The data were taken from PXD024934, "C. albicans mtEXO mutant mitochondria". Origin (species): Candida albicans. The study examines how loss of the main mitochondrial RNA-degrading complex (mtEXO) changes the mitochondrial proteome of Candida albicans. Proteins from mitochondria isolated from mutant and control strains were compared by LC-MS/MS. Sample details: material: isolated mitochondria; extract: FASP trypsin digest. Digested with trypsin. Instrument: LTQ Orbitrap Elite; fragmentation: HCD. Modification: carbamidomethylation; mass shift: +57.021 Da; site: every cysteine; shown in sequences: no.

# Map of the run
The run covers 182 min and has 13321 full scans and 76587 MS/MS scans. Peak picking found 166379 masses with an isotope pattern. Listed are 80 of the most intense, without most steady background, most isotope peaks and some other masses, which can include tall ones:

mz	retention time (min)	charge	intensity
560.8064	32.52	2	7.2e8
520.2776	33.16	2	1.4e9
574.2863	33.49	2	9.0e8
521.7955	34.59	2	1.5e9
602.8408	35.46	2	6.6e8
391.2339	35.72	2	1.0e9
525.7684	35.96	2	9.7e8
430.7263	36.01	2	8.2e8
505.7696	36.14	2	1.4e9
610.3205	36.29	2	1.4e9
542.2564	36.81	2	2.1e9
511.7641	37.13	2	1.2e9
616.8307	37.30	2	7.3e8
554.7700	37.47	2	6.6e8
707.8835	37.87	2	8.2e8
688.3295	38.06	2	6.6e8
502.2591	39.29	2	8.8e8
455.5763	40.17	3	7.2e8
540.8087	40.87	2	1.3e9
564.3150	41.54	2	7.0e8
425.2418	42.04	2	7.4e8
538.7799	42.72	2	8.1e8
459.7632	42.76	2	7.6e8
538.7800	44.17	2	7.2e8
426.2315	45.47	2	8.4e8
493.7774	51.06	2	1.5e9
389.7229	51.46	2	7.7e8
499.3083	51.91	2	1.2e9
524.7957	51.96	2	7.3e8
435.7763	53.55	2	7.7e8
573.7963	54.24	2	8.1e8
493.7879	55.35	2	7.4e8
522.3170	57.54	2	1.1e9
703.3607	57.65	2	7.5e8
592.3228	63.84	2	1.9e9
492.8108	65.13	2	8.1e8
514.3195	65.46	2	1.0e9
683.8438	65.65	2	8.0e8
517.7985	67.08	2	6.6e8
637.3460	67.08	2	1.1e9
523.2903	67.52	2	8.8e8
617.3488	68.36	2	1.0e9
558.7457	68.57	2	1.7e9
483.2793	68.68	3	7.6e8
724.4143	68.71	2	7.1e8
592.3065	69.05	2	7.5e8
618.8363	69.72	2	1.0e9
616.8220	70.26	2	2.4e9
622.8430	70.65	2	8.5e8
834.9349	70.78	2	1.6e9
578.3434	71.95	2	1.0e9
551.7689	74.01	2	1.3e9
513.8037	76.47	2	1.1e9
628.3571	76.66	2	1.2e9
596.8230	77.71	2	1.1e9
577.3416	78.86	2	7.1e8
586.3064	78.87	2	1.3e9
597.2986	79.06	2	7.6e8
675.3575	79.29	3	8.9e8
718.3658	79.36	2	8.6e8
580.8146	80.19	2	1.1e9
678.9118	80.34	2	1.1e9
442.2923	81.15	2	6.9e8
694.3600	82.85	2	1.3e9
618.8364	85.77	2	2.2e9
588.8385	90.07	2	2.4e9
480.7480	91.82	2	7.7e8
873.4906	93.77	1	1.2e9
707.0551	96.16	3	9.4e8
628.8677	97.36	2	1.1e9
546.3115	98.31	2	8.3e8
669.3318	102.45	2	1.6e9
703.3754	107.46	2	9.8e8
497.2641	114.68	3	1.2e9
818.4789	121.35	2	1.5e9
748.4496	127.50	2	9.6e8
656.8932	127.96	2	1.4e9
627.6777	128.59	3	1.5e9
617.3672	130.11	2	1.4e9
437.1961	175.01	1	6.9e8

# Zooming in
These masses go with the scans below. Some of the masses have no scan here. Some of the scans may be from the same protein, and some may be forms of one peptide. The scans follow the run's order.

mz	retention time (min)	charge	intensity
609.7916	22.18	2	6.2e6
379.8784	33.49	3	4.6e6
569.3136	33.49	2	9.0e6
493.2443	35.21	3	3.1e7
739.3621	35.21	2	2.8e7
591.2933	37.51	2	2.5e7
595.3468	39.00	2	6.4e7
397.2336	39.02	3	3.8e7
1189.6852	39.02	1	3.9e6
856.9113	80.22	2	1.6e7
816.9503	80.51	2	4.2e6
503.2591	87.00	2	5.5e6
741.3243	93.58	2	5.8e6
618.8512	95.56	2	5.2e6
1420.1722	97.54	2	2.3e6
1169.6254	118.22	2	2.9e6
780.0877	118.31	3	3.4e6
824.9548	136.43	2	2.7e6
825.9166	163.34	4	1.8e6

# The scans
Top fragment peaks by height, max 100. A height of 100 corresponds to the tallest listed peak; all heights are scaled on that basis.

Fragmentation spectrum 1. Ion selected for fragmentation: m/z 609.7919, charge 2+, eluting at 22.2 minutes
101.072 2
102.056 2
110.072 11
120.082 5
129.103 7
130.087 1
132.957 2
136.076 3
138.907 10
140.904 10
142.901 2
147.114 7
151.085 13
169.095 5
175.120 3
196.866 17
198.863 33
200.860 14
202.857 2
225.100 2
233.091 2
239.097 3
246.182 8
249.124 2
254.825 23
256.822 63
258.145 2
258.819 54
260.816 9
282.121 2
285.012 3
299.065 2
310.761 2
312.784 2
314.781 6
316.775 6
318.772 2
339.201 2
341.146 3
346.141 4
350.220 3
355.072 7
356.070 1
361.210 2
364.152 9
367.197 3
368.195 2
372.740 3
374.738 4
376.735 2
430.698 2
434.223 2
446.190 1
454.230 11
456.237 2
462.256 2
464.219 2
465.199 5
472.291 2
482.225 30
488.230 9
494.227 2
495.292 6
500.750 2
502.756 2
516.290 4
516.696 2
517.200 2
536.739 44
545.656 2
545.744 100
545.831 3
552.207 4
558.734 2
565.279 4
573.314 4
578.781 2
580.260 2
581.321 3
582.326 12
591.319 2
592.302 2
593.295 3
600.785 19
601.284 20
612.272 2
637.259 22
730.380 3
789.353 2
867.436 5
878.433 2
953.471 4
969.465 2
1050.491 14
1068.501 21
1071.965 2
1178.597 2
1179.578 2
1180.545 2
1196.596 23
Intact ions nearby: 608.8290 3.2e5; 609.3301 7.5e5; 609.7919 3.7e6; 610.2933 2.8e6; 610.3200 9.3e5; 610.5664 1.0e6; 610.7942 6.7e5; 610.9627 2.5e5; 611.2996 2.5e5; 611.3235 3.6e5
Annotation: no ion series assigned
Plausible peptides: unknown

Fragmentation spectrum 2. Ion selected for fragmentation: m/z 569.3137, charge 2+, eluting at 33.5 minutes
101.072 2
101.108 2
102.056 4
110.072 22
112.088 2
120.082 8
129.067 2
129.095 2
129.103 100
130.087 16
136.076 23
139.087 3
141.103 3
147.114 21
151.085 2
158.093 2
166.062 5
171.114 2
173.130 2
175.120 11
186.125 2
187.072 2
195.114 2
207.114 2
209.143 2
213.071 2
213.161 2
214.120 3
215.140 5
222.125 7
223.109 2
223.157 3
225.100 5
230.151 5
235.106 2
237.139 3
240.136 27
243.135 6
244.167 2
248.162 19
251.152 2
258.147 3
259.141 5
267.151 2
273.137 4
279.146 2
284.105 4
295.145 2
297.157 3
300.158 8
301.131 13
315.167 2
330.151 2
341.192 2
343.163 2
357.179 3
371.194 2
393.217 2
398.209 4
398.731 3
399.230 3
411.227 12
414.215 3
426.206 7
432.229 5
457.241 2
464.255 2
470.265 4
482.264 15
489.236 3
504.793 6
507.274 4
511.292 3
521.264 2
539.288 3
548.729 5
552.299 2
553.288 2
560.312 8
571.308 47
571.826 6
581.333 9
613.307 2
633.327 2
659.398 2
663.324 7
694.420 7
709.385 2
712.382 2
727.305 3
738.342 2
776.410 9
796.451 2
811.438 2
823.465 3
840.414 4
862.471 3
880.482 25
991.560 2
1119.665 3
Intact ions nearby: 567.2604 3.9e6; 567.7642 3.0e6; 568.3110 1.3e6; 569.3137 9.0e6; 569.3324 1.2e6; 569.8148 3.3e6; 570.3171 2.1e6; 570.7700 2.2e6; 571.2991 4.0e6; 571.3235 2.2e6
Annotation: 129.10 = y1-H2O, 240.14 = b2-H2O, 880.48 = y8, 136.08 = immonium Y, 147.11 = y1, 248.16 = y2, 130.09 = y1-NH3, 482.26 = y4, 411.23 = y3, 581.33 = y5, 560.31 = p-H2O++, 300.16 = GEL internal, 694.42 = y6, 426.21 = b4-H2O, 504.79 = y9++, 230.15 = a2, 432.23 = y8-NH3++, 102.06 = a1, 399.23 = GELV internal, 297.16 = b3-H2O, 823.47 = y7, 258.15 = b2, 539.29 = b5-H2O, 862.47 = y8-H2O, 315.17 = b3, 991.56 = y9-NH3, 464.26 = y4-H2O, 393.22 = y3-H2O, 101.11 = immonium K
Plausible peptides:
* EKGELVAYTK	99%
Source protein: Protein disulfide isomerase (CAALFM_C504340WA, A0A1D8PNX4)

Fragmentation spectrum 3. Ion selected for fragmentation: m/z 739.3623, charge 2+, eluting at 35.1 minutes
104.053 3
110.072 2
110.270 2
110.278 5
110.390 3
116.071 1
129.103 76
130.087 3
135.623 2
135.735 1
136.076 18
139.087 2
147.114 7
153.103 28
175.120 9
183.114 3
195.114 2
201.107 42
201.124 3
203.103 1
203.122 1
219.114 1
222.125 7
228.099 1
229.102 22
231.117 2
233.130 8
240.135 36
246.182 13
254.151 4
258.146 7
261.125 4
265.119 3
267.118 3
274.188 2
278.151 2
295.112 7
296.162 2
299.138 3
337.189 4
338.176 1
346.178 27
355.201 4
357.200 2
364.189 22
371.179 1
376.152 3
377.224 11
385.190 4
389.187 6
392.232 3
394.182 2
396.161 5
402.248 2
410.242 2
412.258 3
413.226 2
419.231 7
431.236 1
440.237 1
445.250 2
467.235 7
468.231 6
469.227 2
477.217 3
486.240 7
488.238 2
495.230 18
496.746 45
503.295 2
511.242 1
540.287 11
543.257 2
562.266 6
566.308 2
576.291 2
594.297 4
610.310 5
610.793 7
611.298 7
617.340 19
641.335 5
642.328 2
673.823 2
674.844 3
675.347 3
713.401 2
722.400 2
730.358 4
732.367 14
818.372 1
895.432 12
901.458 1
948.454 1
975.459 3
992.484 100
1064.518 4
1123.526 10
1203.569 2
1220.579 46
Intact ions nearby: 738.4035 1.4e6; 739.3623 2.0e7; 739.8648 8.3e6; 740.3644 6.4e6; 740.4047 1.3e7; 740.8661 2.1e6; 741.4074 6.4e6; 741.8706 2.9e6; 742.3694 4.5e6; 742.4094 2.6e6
Annotation: 992.48 = y8, 1220.58 = y10, 496.75 = y8++, 201.11 = PM-CO internal, 240.14 = b2-H2O, 229.10 = PM internal, 617.34 = y5, 136.08 = immonium Y, 732.37 = y6, 895.43 = y7, 1123.53 = y9, 175.12 = y1, 233.13 = PY-CO internal, 611.30 = y10++ isotope, 258.15 = b2, 610.79 = y10++, 486.24 = b4, 562.27 = y9++, 468.23 = b4-H2O, 261.13 = PY internal, 730.36 = p-H2O++, 337.19 = b3-H2O, 355.20 = b3, 675.35 = y11++ isotope, 975.46 = y8-NH3, 376.15 = PYD internal, 104.05 = immonium M, 674.84 = y11++, 402.25 = y3, 503.30 = y4, 488.24 = y8-NH3++, 274.19 = y2, 357.20 = KPM internal, 338.18 = b3-NH3
Plausible peptides:
* EKPMPYDNTQVR	99%
Source protein: Large ribosomal subunit protein bL32m (CAALFM_CR04580WA, Q5A6K5)

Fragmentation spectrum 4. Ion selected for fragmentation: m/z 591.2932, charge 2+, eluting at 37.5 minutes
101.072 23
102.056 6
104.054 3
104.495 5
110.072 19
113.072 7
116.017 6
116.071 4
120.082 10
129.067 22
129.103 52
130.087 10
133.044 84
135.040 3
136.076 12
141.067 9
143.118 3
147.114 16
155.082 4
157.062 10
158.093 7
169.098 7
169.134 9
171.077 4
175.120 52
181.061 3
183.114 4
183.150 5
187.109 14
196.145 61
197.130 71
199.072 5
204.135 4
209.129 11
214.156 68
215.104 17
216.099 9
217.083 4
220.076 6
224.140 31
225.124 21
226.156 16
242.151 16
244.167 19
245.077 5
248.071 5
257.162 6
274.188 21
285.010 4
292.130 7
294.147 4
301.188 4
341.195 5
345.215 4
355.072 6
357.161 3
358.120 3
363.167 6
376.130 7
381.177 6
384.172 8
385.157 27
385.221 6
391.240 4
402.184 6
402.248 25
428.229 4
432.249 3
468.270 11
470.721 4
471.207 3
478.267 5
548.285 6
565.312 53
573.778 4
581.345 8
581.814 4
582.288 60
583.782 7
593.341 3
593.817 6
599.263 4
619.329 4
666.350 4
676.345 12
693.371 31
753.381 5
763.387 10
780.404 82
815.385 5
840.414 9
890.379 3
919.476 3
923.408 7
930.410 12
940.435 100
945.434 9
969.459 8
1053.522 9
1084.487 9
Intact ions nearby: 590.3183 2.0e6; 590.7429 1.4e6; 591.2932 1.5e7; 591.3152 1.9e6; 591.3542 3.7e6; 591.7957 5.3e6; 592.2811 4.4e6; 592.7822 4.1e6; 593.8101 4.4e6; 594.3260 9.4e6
Annotation: 940.44 = y7, 133.04 = immonium C(cam), 780.40 = y6, 214.16 = a2, 582.29 = p-H2O++, 565.31 = y4, 175.12 = y1, 224.14 = b2-H2O, 693.37 = y5, 385.16 = b3-NH3, 402.25 = y3, 101.07 = a1, 225.12 = b2-NH3, 274.19 = y2, 242.15 = b2, 676.35 = y5-NH3, 136.08 = immonium Y, 1053.52 = y8, 216.10 = SQ internal, 384.17 = b3-H2O, 158.09 = y1-NH3, 376.13 = CSQ internal, 292.13 = QY internal, 923.41 = y7-NH3, 220.08 = CS-CO internal, 385.22 = y3-NH3, 548.29 = y4-NH3, 402.18 = b3, 257.16 = y2-NH3, 248.07 = CS internal, 599.26 = b5-H2O, 470.72 = y7++, 358.12 = CSQ-H2O internal, 890.38 = b7-H2O, 471.21 = b4-H2O
Plausible peptides:
* QLCSQYQVR	99%
Source protein: Protein disulfide isomerase (CAALFM_C504340WA, A0A1D8PNX4)
Likely also present: VDESSSFSTPK (2+, m/z 592.28): 147.11 = y1, 215.10 = b2, 244.17 = y2, 345.22 = y3, 432.25 = y4, 666.35 = y6, 753.38 = y7, 840.41 = y8, 969.46 = y9, 1084.49 = y10

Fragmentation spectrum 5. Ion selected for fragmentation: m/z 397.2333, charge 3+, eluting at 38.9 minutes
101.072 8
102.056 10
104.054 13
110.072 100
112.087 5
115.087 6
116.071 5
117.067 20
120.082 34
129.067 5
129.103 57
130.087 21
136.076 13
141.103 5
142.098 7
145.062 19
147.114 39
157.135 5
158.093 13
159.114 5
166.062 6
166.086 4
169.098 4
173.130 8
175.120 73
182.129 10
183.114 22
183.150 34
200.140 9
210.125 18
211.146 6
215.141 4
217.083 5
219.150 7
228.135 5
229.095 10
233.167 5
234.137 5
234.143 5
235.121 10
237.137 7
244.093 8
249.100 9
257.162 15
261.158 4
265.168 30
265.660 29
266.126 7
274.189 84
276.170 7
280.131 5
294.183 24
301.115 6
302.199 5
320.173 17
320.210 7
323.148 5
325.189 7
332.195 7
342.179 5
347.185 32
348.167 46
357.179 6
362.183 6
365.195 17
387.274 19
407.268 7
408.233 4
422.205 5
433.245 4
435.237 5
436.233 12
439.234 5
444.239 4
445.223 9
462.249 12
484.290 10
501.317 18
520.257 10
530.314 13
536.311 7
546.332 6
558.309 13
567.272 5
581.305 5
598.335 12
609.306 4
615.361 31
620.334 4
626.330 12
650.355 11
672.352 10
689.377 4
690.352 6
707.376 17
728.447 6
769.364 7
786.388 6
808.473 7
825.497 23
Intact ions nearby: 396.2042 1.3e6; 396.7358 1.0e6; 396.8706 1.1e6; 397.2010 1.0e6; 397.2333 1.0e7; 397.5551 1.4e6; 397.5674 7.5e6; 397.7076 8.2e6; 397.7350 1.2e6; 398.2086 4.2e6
Annotation: 110.07 = immonium H, 274.19 = y2, 175.12 = y1, 348.17 = b3-NH3, 183.15 = PI-CO internal, 347.19 = b3-H2O, 615.36 = y5, 825.50 = y7, 387.27 = y3, 501.32 = y4, 210.13 = b2-H2O, 365.20 = b3, 257.16 = y2-NH3, 558.31 = b5-NH3, 158.09 = y1-NH3, 462.25 = b4, 598.34 = y5-NH3, 484.29 = y4-NH3, 672.35 = b6-NH3, 235.12 = HP internal, 229.10 = NN internal, 200.14 = a2, 445.22 = b4-NH3, 101.07 = a1, 808.47 = y7-NH3, 325.19 = PIN internal, 237.14 = VH internal, 728.45 = y6, 786.39 = b7-NH3, 211.15 = PI internal, 439.23 = PINN internal, 228.14 = b2, 342.18 = INN internal, 112.09 = immonium R-NH3, 689.38 = b6, 444.24 = b4-H2O
Plausible peptides:
* QVHPINNIVR	99%
Source protein: Large ribosomal subunit protein bL32m (CAALFM_CR04580WA, Q5A6K5)
Likely also present: SGNELFK (2+, m/z 397.71): 145.06 = b2, 147.11 = y1, 294.18 = y2, 407.27 = y3, 536.31 = y4, 650.36 = y5, 707.38 = y6

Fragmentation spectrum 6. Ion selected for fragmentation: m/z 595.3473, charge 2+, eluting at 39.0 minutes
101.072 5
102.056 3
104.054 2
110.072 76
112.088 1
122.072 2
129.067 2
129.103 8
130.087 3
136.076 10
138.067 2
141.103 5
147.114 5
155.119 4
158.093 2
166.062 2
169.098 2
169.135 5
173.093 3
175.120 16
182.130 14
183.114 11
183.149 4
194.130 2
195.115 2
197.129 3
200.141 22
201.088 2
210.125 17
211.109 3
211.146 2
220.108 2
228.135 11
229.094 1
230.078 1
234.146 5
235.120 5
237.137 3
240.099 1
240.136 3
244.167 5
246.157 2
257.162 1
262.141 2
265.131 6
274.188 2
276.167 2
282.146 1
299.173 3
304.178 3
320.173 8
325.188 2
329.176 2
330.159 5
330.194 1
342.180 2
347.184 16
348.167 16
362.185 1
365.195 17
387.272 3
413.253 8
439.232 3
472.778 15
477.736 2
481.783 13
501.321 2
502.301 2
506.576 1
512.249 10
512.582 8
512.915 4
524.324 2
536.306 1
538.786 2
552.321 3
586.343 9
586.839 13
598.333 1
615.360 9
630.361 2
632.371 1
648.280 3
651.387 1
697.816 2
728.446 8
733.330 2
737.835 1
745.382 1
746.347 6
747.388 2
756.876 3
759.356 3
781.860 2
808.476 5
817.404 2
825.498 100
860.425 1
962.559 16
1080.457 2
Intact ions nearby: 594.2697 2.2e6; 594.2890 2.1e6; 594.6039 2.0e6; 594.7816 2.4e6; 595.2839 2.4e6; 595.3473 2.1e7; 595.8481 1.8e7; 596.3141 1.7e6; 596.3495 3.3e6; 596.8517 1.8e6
Same neutral mass as scan 5, in a different charge state and at about the same time. Recurring here: that scan's b3, y1, y2, y3, y4, y5, y6 and y7.
Annotation: 825.50 = y7, 110.07 = immonium H, 200.14 = a2, 210.13 = b2-H2O, 365.20 = b3, 347.18 = b3-H2O, 175.12 = y1, 962.56 = y8, 348.17 = b3-NH3, 586.84 = p-NH3++, 481.78 = y8++, 228.14 = b2, 615.36 = y5, 586.34 = p-H2O++, 413.25 = y7++, 728.45 = y6, 235.12 = HP internal, 101.07 = a1, 808.48 = y7-NH3, 183.15 = PI-CO internal, 237.14 = VH internal, 211.11 = b2-NH3, 552.32 = PINNI internal, 439.23 = PINN internal, 387.27 = y3, 158.09 = y1-NH3, 325.19 = PIN internal, 501.32 = y4, 342.18 = INN internal, 211.15 = PI internal, 274.19 = y2, 257.16 = y2-NH3, 651.39 = PINNIV internal, 229.09 = NN internal, 598.33 = y5-NH3, 112.09 = immonium R-NH3
Plausible peptides:
* QVHPINNIVR	99%
Source protein: Large ribosomal subunit protein bL32m (CAALFM_CR04580WA, Q5A6K5)

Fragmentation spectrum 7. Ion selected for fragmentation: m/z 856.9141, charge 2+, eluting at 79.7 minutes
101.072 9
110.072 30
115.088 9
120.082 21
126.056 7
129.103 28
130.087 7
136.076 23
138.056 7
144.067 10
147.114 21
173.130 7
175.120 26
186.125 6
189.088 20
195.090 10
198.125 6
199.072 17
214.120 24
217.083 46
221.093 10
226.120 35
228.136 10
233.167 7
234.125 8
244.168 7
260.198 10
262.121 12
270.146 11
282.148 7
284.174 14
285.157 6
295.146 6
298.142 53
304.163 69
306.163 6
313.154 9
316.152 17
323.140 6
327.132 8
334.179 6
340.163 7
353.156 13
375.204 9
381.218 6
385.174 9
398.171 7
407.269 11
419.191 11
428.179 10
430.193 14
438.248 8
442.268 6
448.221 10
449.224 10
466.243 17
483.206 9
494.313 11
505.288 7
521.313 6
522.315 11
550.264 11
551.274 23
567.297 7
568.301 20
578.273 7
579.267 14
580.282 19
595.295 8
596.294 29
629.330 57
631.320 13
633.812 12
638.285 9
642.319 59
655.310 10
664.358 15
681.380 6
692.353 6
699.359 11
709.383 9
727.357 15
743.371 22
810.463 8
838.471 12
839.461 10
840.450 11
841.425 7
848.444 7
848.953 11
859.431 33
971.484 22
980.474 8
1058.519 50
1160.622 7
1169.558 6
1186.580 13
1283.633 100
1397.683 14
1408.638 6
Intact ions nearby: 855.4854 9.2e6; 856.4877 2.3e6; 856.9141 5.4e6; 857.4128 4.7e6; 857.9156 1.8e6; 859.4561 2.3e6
Annotation: 1283.63 = y11, 304.16 = y2, 642.32 = y11++, 629.33 = y5, 298.14 = b3-H2O, 1058.52 = y9, 217.08 = b2, 226.12 = PQ internal, 175.12 = y1, 214.12 = VN internal, 743.37 = y6, 971.48 = y8, 189.09 = a2, 199.07 = b2-H2O, 316.15 = b3, 1397.68 = y12, 430.19 = b4, 1186.58 = y10, 633.81 = y11-NH3++, 419.19 = y3, 428.18 = PQSD internal, 655.31 = b6, 228.14 = LN internal, 101.07 = immonium Q, 638.29 = b6-NH3, 313.15 = PQS internal, 340.16 = NPQ internal, 198.13 = PQ-CO internal, 1169.56 = y10-NH3, 186.13 = VN-CO internal
Plausible peptides:
* DTVNPQSDLNPLDER	99%
Source protein: Large ribosomal subunit protein bL32m (CAALFM_CR04580WA, Q5A6K5)

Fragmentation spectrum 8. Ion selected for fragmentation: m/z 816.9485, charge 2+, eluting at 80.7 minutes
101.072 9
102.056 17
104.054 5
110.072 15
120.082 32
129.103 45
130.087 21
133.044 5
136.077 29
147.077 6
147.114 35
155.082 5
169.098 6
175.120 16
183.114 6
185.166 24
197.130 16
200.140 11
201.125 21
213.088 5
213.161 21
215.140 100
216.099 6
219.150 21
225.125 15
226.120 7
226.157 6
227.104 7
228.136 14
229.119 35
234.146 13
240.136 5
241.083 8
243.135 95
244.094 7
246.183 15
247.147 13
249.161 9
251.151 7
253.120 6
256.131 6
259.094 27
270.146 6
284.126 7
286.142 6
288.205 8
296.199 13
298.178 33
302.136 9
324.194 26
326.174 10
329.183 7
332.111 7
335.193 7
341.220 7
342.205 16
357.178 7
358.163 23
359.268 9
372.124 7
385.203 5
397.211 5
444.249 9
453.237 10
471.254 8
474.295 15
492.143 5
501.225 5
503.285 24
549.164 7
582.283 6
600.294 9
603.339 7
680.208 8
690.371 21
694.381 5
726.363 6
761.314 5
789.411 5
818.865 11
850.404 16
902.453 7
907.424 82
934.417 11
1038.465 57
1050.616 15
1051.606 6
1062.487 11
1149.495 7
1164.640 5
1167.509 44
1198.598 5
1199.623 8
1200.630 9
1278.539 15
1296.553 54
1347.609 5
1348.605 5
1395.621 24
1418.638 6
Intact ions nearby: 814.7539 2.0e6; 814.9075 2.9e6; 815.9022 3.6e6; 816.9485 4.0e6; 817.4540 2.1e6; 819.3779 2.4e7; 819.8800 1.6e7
Annotation: 129.10 = y1-H2O, 147.11 = y1, 120.08 = immonium F, 503.29 = y5, 219.15 = a2, 130.09 = y1-NH3, 102.06 = immonium E, 234.15 = y2, 247.15 = b2, 1200.63 = y11-NH3 isotope, 1199.62 = y11-NH3, 335.19 = y3, 789.41 = b7
Plausible peptides:
* FVIGDKEIEVPATSK	55%
Source protein: Protein disulfide isomerase (CAALFM_C504340WA, A0A1D8PNX4), if the peptide is right

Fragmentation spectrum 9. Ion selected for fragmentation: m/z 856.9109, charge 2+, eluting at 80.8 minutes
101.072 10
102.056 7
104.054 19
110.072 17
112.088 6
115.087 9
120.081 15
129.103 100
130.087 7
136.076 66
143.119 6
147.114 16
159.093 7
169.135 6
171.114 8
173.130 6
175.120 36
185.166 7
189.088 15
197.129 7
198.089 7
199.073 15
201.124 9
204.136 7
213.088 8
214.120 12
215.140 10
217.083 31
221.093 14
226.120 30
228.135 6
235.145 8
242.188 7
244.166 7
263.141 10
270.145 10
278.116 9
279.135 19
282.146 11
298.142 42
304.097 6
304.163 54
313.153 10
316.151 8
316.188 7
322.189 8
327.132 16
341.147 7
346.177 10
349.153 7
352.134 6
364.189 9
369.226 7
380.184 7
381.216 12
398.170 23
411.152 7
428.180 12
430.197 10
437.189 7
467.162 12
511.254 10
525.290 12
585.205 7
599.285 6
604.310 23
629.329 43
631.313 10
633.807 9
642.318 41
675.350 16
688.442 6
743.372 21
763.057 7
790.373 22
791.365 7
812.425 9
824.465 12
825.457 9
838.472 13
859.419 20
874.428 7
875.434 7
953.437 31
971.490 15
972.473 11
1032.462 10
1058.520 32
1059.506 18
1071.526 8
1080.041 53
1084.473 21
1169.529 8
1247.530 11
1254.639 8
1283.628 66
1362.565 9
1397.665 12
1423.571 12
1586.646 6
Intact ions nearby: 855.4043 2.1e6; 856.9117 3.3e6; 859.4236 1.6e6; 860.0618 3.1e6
The same precursor as scan 7. Shared peaks include that scan's y2, y5, y6, y8, y9, y11, y11++ and y12.
Annotation: 1283.63 = y11, 304.16 = y2, 629.33 = y5, 298.14 = b3-H2O, 642.32 = y11++, 175.12 = y1, 1058.52 = y9, 217.08 = b2, 743.37 = y6, 199.07 = b2-H2O, 971.49 = y8, 189.09 = a2, 1397.67 = y12, 428.18 = PQSD internal, 430.20 = b4, 101.07 = immonium Q, 313.15 = PQS internal, 633.81 = y11-NH3++, 316.15 = b3, 102.06 = immonium E, 112.09 = immonium R-NH3
Plausible peptides:
* DTVNPQSDLNPLDER	99%
Source protein: Large ribosomal subunit protein bL32m (CAALFM_CR04580WA, Q5A6K5)

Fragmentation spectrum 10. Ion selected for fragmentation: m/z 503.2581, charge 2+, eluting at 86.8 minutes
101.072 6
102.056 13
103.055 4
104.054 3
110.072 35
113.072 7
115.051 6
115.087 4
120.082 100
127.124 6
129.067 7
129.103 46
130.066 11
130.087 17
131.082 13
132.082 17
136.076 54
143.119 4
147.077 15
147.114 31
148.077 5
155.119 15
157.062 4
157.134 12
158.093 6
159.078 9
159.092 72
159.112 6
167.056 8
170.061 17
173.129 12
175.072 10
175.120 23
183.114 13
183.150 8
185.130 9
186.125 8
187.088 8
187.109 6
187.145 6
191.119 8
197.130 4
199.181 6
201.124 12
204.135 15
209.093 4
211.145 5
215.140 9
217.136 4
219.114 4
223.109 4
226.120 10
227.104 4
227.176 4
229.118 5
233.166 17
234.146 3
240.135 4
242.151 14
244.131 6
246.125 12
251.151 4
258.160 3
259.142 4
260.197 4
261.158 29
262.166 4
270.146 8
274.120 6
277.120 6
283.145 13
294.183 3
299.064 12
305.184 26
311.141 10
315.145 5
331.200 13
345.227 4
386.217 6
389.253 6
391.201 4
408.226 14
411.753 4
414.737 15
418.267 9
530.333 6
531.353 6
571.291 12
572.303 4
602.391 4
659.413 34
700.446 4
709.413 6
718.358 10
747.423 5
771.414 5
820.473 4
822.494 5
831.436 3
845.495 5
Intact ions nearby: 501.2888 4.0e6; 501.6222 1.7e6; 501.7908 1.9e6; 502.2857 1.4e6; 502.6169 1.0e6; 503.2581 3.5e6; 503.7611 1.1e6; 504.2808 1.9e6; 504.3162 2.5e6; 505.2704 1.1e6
Annotation: 120.08 = immonium F, 136.08 = immonium Y, 129.10 = y1-H2O, 147.11 = y1, 261.16 = y2, 130.09 = y1-NH3, 147.08 = a2, 408.23 = y3, 571.29 = y4, 718.36 = y5, 175.07 = b2, 270.15 = b3-H2O, 244.13 = y2-NH3, 157.06 = b2-H2O, 391.20 = y3-NH3
Plausible peptides:
* SSLFYFNK	99%
Source protein: Protein disulfide isomerase (CAALFM_C504340WA, A0A1D8PNX4)

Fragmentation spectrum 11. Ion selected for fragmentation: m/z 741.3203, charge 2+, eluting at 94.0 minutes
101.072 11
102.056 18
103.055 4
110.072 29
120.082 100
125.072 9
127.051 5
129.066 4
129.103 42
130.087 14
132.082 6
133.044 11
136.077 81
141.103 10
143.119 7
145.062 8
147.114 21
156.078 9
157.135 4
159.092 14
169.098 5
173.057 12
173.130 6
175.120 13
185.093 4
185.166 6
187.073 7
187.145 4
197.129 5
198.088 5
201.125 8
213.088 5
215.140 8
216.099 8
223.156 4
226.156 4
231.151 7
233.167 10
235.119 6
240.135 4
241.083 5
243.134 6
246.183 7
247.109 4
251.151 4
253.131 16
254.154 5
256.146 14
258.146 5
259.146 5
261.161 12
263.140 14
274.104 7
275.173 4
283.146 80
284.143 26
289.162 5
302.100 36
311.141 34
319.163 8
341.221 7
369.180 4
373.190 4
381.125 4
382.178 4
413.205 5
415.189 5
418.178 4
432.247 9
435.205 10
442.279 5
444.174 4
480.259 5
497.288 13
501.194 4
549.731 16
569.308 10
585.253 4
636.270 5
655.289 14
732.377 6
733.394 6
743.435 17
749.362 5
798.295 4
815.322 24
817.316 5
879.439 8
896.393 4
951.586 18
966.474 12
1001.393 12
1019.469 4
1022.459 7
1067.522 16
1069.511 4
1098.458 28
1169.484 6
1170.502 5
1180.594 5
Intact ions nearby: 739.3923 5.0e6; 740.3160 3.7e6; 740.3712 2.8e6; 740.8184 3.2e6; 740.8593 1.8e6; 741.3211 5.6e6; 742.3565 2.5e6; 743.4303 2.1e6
Annotation: 120.08 = immonium F, 136.08 = immonium Y, 283.15 = a2, 129.10 = y1-H2O, 311.14 = b2, 1098.46 = y8, 284.14 = PW internal, 815.32 = y6, 147.11 = y1, 549.73 = y8++, 159.09 = immonium W, 256.15 = PW-CO internal, 655.29 = y5, 130.09 = y1-NH3, 1001.39 = y7, 133.04 = immonium C(cam), 101.07 = immonium Q, 141.10 = AP-CO internal, 435.21 = y3, 1169.48 = y9, 258.15 = y2-NH3, 169.10 = AP internal, 444.17 = PWC internal, 501.19 = PWCG internal, 798.30 = y6-NH3, 382.18 = b3, 381.13 = CGY internal, 418.18 = y3-NH3, 585.25 = y9++, 275.17 = y2
Plausible peptides:
* FYAPWCGYCQK at M+2	99%
Source protein: Protein disulfide isomerase (CAALFM_C504340WA, A0A1D8PNX4)

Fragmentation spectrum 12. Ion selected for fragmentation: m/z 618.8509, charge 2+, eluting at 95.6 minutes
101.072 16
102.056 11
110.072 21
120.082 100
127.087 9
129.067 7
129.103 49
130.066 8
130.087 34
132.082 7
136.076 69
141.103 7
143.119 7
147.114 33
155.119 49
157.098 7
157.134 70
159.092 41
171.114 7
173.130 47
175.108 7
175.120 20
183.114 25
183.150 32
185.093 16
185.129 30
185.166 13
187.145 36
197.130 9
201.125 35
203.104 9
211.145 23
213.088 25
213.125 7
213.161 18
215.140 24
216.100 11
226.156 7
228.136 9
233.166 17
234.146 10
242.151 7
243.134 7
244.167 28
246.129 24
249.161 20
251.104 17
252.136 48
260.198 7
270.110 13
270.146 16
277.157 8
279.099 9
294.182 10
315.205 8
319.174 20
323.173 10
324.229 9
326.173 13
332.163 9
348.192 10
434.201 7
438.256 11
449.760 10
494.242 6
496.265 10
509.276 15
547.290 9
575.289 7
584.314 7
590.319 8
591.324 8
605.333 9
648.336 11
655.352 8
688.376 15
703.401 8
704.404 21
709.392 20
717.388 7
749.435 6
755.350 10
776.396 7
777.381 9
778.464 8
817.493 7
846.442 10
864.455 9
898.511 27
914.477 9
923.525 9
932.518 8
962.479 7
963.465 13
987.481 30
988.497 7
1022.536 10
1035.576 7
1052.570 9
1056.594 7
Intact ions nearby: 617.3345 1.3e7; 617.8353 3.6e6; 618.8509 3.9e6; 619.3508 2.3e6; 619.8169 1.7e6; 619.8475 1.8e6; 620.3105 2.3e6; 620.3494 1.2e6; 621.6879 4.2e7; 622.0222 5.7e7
Annotation: 120.08 = immonium F, 157.13 = a2, 129.10 = y1-H2O, 130.09 = y1-NH3, 147.11 = y1, 185.13 = b2, 709.39 = y6, 509.28 = y4, 102.06 = immonium E, 294.18 = y2, 1052.57 = y9, 923.53 = y8, 605.33 = y5-NH3, 277.16 = y2-NH3
Plausible peptides:
* AIETLSITNFK	99%
Source protein: Utp8p (UTP8, A0A1D8PIX3)

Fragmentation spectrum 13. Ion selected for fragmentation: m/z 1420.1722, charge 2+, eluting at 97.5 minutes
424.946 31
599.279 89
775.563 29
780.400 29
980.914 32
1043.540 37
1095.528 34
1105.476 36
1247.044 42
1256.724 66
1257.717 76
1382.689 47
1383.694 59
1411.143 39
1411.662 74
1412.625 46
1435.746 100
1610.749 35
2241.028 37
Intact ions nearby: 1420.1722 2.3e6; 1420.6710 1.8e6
Annotation: no ion series assigned
Plausible peptides: unassigned

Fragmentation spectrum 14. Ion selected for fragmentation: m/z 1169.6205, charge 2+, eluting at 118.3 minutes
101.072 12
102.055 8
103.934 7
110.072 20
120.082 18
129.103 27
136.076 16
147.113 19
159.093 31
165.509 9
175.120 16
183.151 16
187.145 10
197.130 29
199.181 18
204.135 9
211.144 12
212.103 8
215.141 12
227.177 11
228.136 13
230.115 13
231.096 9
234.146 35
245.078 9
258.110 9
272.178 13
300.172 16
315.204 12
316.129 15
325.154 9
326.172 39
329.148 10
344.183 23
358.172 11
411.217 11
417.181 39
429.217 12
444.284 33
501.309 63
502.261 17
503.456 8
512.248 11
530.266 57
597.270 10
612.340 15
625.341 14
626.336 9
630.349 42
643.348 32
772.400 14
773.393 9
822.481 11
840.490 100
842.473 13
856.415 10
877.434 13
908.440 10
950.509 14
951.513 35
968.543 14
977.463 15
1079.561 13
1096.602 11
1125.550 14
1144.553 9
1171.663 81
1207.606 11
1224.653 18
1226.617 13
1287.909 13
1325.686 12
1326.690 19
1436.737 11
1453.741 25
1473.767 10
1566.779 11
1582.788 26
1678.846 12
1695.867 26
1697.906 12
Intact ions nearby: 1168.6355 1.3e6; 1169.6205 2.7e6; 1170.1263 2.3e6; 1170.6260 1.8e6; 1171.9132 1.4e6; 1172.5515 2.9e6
Annotation: 840.49 = y8, 501.31 = y5, 530.27 = b4, 630.35 = y6, 417.18 = TEW internal, 326.17 = b3-H2O, 234.15 = y2, 951.51 = y9-NH3, 444.28 = y4, 643.35 = b5, 159.09 = immonium W, 197.13 = b2-H2O, 129.10 = y1-H2O, 1582.79 = y14, 1695.87 = y15, 1453.74 = y13, 344.18 = b3, 1326.69 = y12 isotope, 147.11 = y1, 1224.65 = y11, 199.18 = II-CO internal, 183.15 = PI-CO internal, 300.17 = WI internal, 316.13 = EW internal, 612.34 = y6-H2O, 625.34 = b5-H2O, 968.54 = y9, 1079.56 = y10-NH3, 272.18 = WI-CO internal, 230.12 = QT internal, 1325.69 = y12, 429.22 = EWI internal, 101.07 = immonium Q, 211.14 = PI internal, 1678.85 = y15-NH3, 215.14 = b2, 1096.60 = y10, 822.48 = y8-H2O, 358.17 = QTQ internal, 512.25 = b4-H2O, 227.18 = II internal, 1436.74 = y13-NH3, 187.15 = a2, 258.11 = EQ internal, 231.10 = TE internal, 212.10 = QT-H2O internal, 102.06 = immonium E
Plausible peptides:
* ITEWIIEQTQQQPIEGPLSK	99%
Source protein: Protein disulfide isomerase (CAALFM_C504340WA, A0A1D8PNX4)

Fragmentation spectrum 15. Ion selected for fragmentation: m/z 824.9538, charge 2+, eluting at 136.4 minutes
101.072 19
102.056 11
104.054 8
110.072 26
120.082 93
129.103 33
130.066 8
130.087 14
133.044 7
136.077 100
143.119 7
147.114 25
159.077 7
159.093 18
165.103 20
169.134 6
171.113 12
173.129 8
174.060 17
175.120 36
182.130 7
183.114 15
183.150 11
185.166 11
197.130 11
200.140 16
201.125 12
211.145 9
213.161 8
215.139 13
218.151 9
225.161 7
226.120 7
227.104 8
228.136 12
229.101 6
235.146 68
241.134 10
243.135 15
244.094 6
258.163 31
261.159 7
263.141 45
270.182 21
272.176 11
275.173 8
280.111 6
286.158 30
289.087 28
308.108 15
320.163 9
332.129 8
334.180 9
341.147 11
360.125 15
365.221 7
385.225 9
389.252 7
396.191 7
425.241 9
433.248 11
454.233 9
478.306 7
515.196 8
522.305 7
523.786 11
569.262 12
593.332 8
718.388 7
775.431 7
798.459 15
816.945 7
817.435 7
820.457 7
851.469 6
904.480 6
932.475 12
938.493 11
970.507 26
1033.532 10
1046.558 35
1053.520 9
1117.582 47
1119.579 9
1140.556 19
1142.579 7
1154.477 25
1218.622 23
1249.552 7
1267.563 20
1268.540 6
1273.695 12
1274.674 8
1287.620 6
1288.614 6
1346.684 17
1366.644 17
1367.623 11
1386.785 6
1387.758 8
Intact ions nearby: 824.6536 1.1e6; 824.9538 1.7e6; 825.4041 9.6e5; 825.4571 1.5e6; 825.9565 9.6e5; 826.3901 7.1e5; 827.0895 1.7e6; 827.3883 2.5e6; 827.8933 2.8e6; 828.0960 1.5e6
Annotation: 136.08 = immonium Y, 120.08 = immonium F, 235.15 = a2, 1117.58 = y10, 263.14 = b2, 1046.56 = y9, 129.10 = y1-H2O, 147.11 = y1, 270.18 = VLG internal, 200.14 = y2-H2O, 130.09 = y1-NH3, 201.13 = y2-NH3, 1273.70 = y12, 228.14 = GVA internal, 932.48 = y8-NH3, 569.26 = PENLD internal, 523.79 = y9++, 433.25 = b4, 341.15 = PEN internal, 102.06 = immonium E, 218.15 = y2, 454.23 = PENL internal, 593.33 = y5, 365.22 = y3, 820.46 = y7, 478.31 = y4, 1386.79 = y13
Plausible peptides:
* YVLGVAPENLDLFAK	99%
Source protein: Phosphoribosylformylglycinamidine synthase (ADE6, Q59MZ5)

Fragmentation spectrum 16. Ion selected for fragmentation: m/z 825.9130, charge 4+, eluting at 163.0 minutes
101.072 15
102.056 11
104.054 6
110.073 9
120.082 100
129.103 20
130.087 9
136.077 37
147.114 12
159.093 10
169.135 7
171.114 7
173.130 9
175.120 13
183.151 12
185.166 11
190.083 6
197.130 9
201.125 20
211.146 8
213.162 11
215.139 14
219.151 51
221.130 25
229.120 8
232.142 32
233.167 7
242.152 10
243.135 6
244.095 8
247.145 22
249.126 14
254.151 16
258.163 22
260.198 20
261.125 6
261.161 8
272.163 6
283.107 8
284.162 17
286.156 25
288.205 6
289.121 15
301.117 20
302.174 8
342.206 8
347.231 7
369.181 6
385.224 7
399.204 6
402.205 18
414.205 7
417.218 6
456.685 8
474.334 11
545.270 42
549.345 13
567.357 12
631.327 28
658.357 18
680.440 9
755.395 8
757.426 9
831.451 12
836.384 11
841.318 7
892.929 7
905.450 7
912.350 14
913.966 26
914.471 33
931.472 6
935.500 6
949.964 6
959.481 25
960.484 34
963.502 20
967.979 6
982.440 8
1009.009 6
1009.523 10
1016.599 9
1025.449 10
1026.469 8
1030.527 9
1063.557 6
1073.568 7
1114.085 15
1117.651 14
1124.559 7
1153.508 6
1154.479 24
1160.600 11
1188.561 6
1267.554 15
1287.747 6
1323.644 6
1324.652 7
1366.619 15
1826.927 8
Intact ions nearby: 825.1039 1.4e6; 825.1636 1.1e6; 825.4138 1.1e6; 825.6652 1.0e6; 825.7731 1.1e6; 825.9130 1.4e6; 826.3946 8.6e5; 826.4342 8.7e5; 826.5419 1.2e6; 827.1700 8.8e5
Annotation: no ion series assigned
Plausible peptides: no confident match

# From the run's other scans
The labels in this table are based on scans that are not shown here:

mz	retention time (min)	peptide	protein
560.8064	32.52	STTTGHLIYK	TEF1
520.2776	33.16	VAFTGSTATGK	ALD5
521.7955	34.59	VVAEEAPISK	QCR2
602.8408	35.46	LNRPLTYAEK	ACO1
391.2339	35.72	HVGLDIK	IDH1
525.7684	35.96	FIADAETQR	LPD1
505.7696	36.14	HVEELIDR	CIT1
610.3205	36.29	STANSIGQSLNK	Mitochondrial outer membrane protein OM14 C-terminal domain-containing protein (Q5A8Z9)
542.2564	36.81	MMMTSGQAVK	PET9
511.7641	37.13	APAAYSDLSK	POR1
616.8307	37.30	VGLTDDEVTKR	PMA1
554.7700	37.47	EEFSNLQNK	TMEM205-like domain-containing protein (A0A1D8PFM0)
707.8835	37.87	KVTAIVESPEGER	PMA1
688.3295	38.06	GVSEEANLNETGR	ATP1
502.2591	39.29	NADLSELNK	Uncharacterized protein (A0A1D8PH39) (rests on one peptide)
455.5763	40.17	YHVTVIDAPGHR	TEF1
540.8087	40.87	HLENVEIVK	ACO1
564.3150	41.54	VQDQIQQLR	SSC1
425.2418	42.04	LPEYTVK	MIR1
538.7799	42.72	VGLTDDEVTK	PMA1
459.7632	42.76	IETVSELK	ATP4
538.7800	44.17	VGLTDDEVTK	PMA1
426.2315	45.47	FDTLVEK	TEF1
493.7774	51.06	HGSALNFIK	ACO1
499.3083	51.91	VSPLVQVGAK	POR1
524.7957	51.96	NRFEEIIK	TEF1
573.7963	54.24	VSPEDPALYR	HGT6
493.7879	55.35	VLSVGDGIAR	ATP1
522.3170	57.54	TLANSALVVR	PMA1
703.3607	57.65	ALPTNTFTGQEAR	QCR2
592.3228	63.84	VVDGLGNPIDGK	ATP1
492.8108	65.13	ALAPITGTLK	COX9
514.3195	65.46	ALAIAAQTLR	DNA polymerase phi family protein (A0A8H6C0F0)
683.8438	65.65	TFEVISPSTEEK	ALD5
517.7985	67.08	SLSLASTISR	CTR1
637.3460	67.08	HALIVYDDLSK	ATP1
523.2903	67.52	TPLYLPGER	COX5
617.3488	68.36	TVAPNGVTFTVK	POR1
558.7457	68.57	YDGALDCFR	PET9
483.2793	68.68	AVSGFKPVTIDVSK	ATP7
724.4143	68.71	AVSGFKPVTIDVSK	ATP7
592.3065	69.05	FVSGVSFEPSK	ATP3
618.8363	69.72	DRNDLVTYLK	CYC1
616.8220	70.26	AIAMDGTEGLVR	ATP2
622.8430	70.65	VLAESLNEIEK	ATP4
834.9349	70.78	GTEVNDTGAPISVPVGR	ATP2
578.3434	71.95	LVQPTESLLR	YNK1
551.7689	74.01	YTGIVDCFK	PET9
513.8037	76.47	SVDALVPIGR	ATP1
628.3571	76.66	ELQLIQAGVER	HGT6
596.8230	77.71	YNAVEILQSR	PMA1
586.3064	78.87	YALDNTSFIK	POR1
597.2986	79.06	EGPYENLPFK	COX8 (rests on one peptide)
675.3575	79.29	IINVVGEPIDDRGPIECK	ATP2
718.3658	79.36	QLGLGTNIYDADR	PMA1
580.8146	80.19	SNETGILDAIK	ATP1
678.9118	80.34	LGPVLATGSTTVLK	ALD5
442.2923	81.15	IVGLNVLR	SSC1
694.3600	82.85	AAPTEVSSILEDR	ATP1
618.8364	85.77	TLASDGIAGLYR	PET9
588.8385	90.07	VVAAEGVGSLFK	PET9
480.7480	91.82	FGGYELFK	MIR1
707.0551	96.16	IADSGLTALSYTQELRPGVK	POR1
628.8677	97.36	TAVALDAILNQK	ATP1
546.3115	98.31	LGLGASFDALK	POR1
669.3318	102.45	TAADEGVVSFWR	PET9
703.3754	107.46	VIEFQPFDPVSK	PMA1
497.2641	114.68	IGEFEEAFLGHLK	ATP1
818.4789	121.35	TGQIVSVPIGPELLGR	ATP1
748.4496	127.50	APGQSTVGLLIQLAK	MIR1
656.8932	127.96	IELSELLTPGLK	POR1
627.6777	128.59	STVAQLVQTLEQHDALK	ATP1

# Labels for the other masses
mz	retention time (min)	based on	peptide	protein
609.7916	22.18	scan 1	unknown	-
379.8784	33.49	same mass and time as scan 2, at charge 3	EKGELVAYTK	Protein disulfide isomerase (A0A1D8PNX4)
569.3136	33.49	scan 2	EKGELVAYTK	Protein disulfide isomerase (A0A1D8PNX4)
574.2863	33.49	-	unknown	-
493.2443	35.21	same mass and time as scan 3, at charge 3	EKPMPYDNTQVR	Large ribosomal subunit protein bL32m (Q5A6K5)
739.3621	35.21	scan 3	EKPMPYDNTQVR	Large ribosomal subunit protein bL32m (Q5A6K5)
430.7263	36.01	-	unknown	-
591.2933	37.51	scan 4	QLCSQYQVR	Protein disulfide isomerase (A0A1D8PNX4)
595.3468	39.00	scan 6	QVHPINNIVR	Large ribosomal subunit protein bL32m (Q5A6K5)
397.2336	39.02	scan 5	QVHPINNIVR	Large ribosomal subunit protein bL32m (Q5A6K5)
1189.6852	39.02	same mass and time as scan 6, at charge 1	QVHPINNIVR	Large ribosomal subunit protein bL32m (Q5A6K5)
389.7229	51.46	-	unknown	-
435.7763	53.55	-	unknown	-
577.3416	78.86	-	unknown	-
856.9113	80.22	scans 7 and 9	DTVNPQSDLNPLDER	Large ribosomal subunit protein bL32m (Q5A6K5)
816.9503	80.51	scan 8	FVIGDKEIEVPATSK (uncertain)	Protein disulfide isomerase (A0A1D8PNX4), if the peptide is right
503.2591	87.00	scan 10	SSLFYFNK	Protein disulfide isomerase (A0A1D8PNX4)
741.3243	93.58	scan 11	FYAPWCGYCQK at M+2	Protein disulfide isomerase (A0A1D8PNX4)
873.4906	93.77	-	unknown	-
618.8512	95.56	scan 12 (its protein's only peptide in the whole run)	AIETLSITNFK	UTP8 (rests on one peptide)
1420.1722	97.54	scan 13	unknown	-
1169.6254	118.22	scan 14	ITEWIIEQTQQQPIEGPLSK	Protein disulfide isomerase (A0A1D8PNX4)
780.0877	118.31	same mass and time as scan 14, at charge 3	ITEWIIEQTQQQPIEGPLSK	Protein disulfide isomerase (A0A1D8PNX4)
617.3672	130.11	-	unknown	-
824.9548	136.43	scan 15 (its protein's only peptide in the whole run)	YVLGVAPENLDLFAK	ADE6 (rests on one peptide)
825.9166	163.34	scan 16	unknown	-
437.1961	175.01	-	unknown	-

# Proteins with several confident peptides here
- Scans 2, 4, 10, 11 and 14: 5 peptides of Protein disulfide isomerase (CAALFM_C504340WA, A0A1D8PNX4). These scans cover residues 54-64, 98-106, 232-249 and 259-278 of its 299 residues. Scan 8 may belong here too.
- Scans 3, 5, 6, 7 and 9: 3 peptides of Large ribosomal subunit protein bL32m (CAALFM_CR04580WA, Q5A6K5). These scans cover residues 95-104, 141-155 and 180-191 of its 207 residues.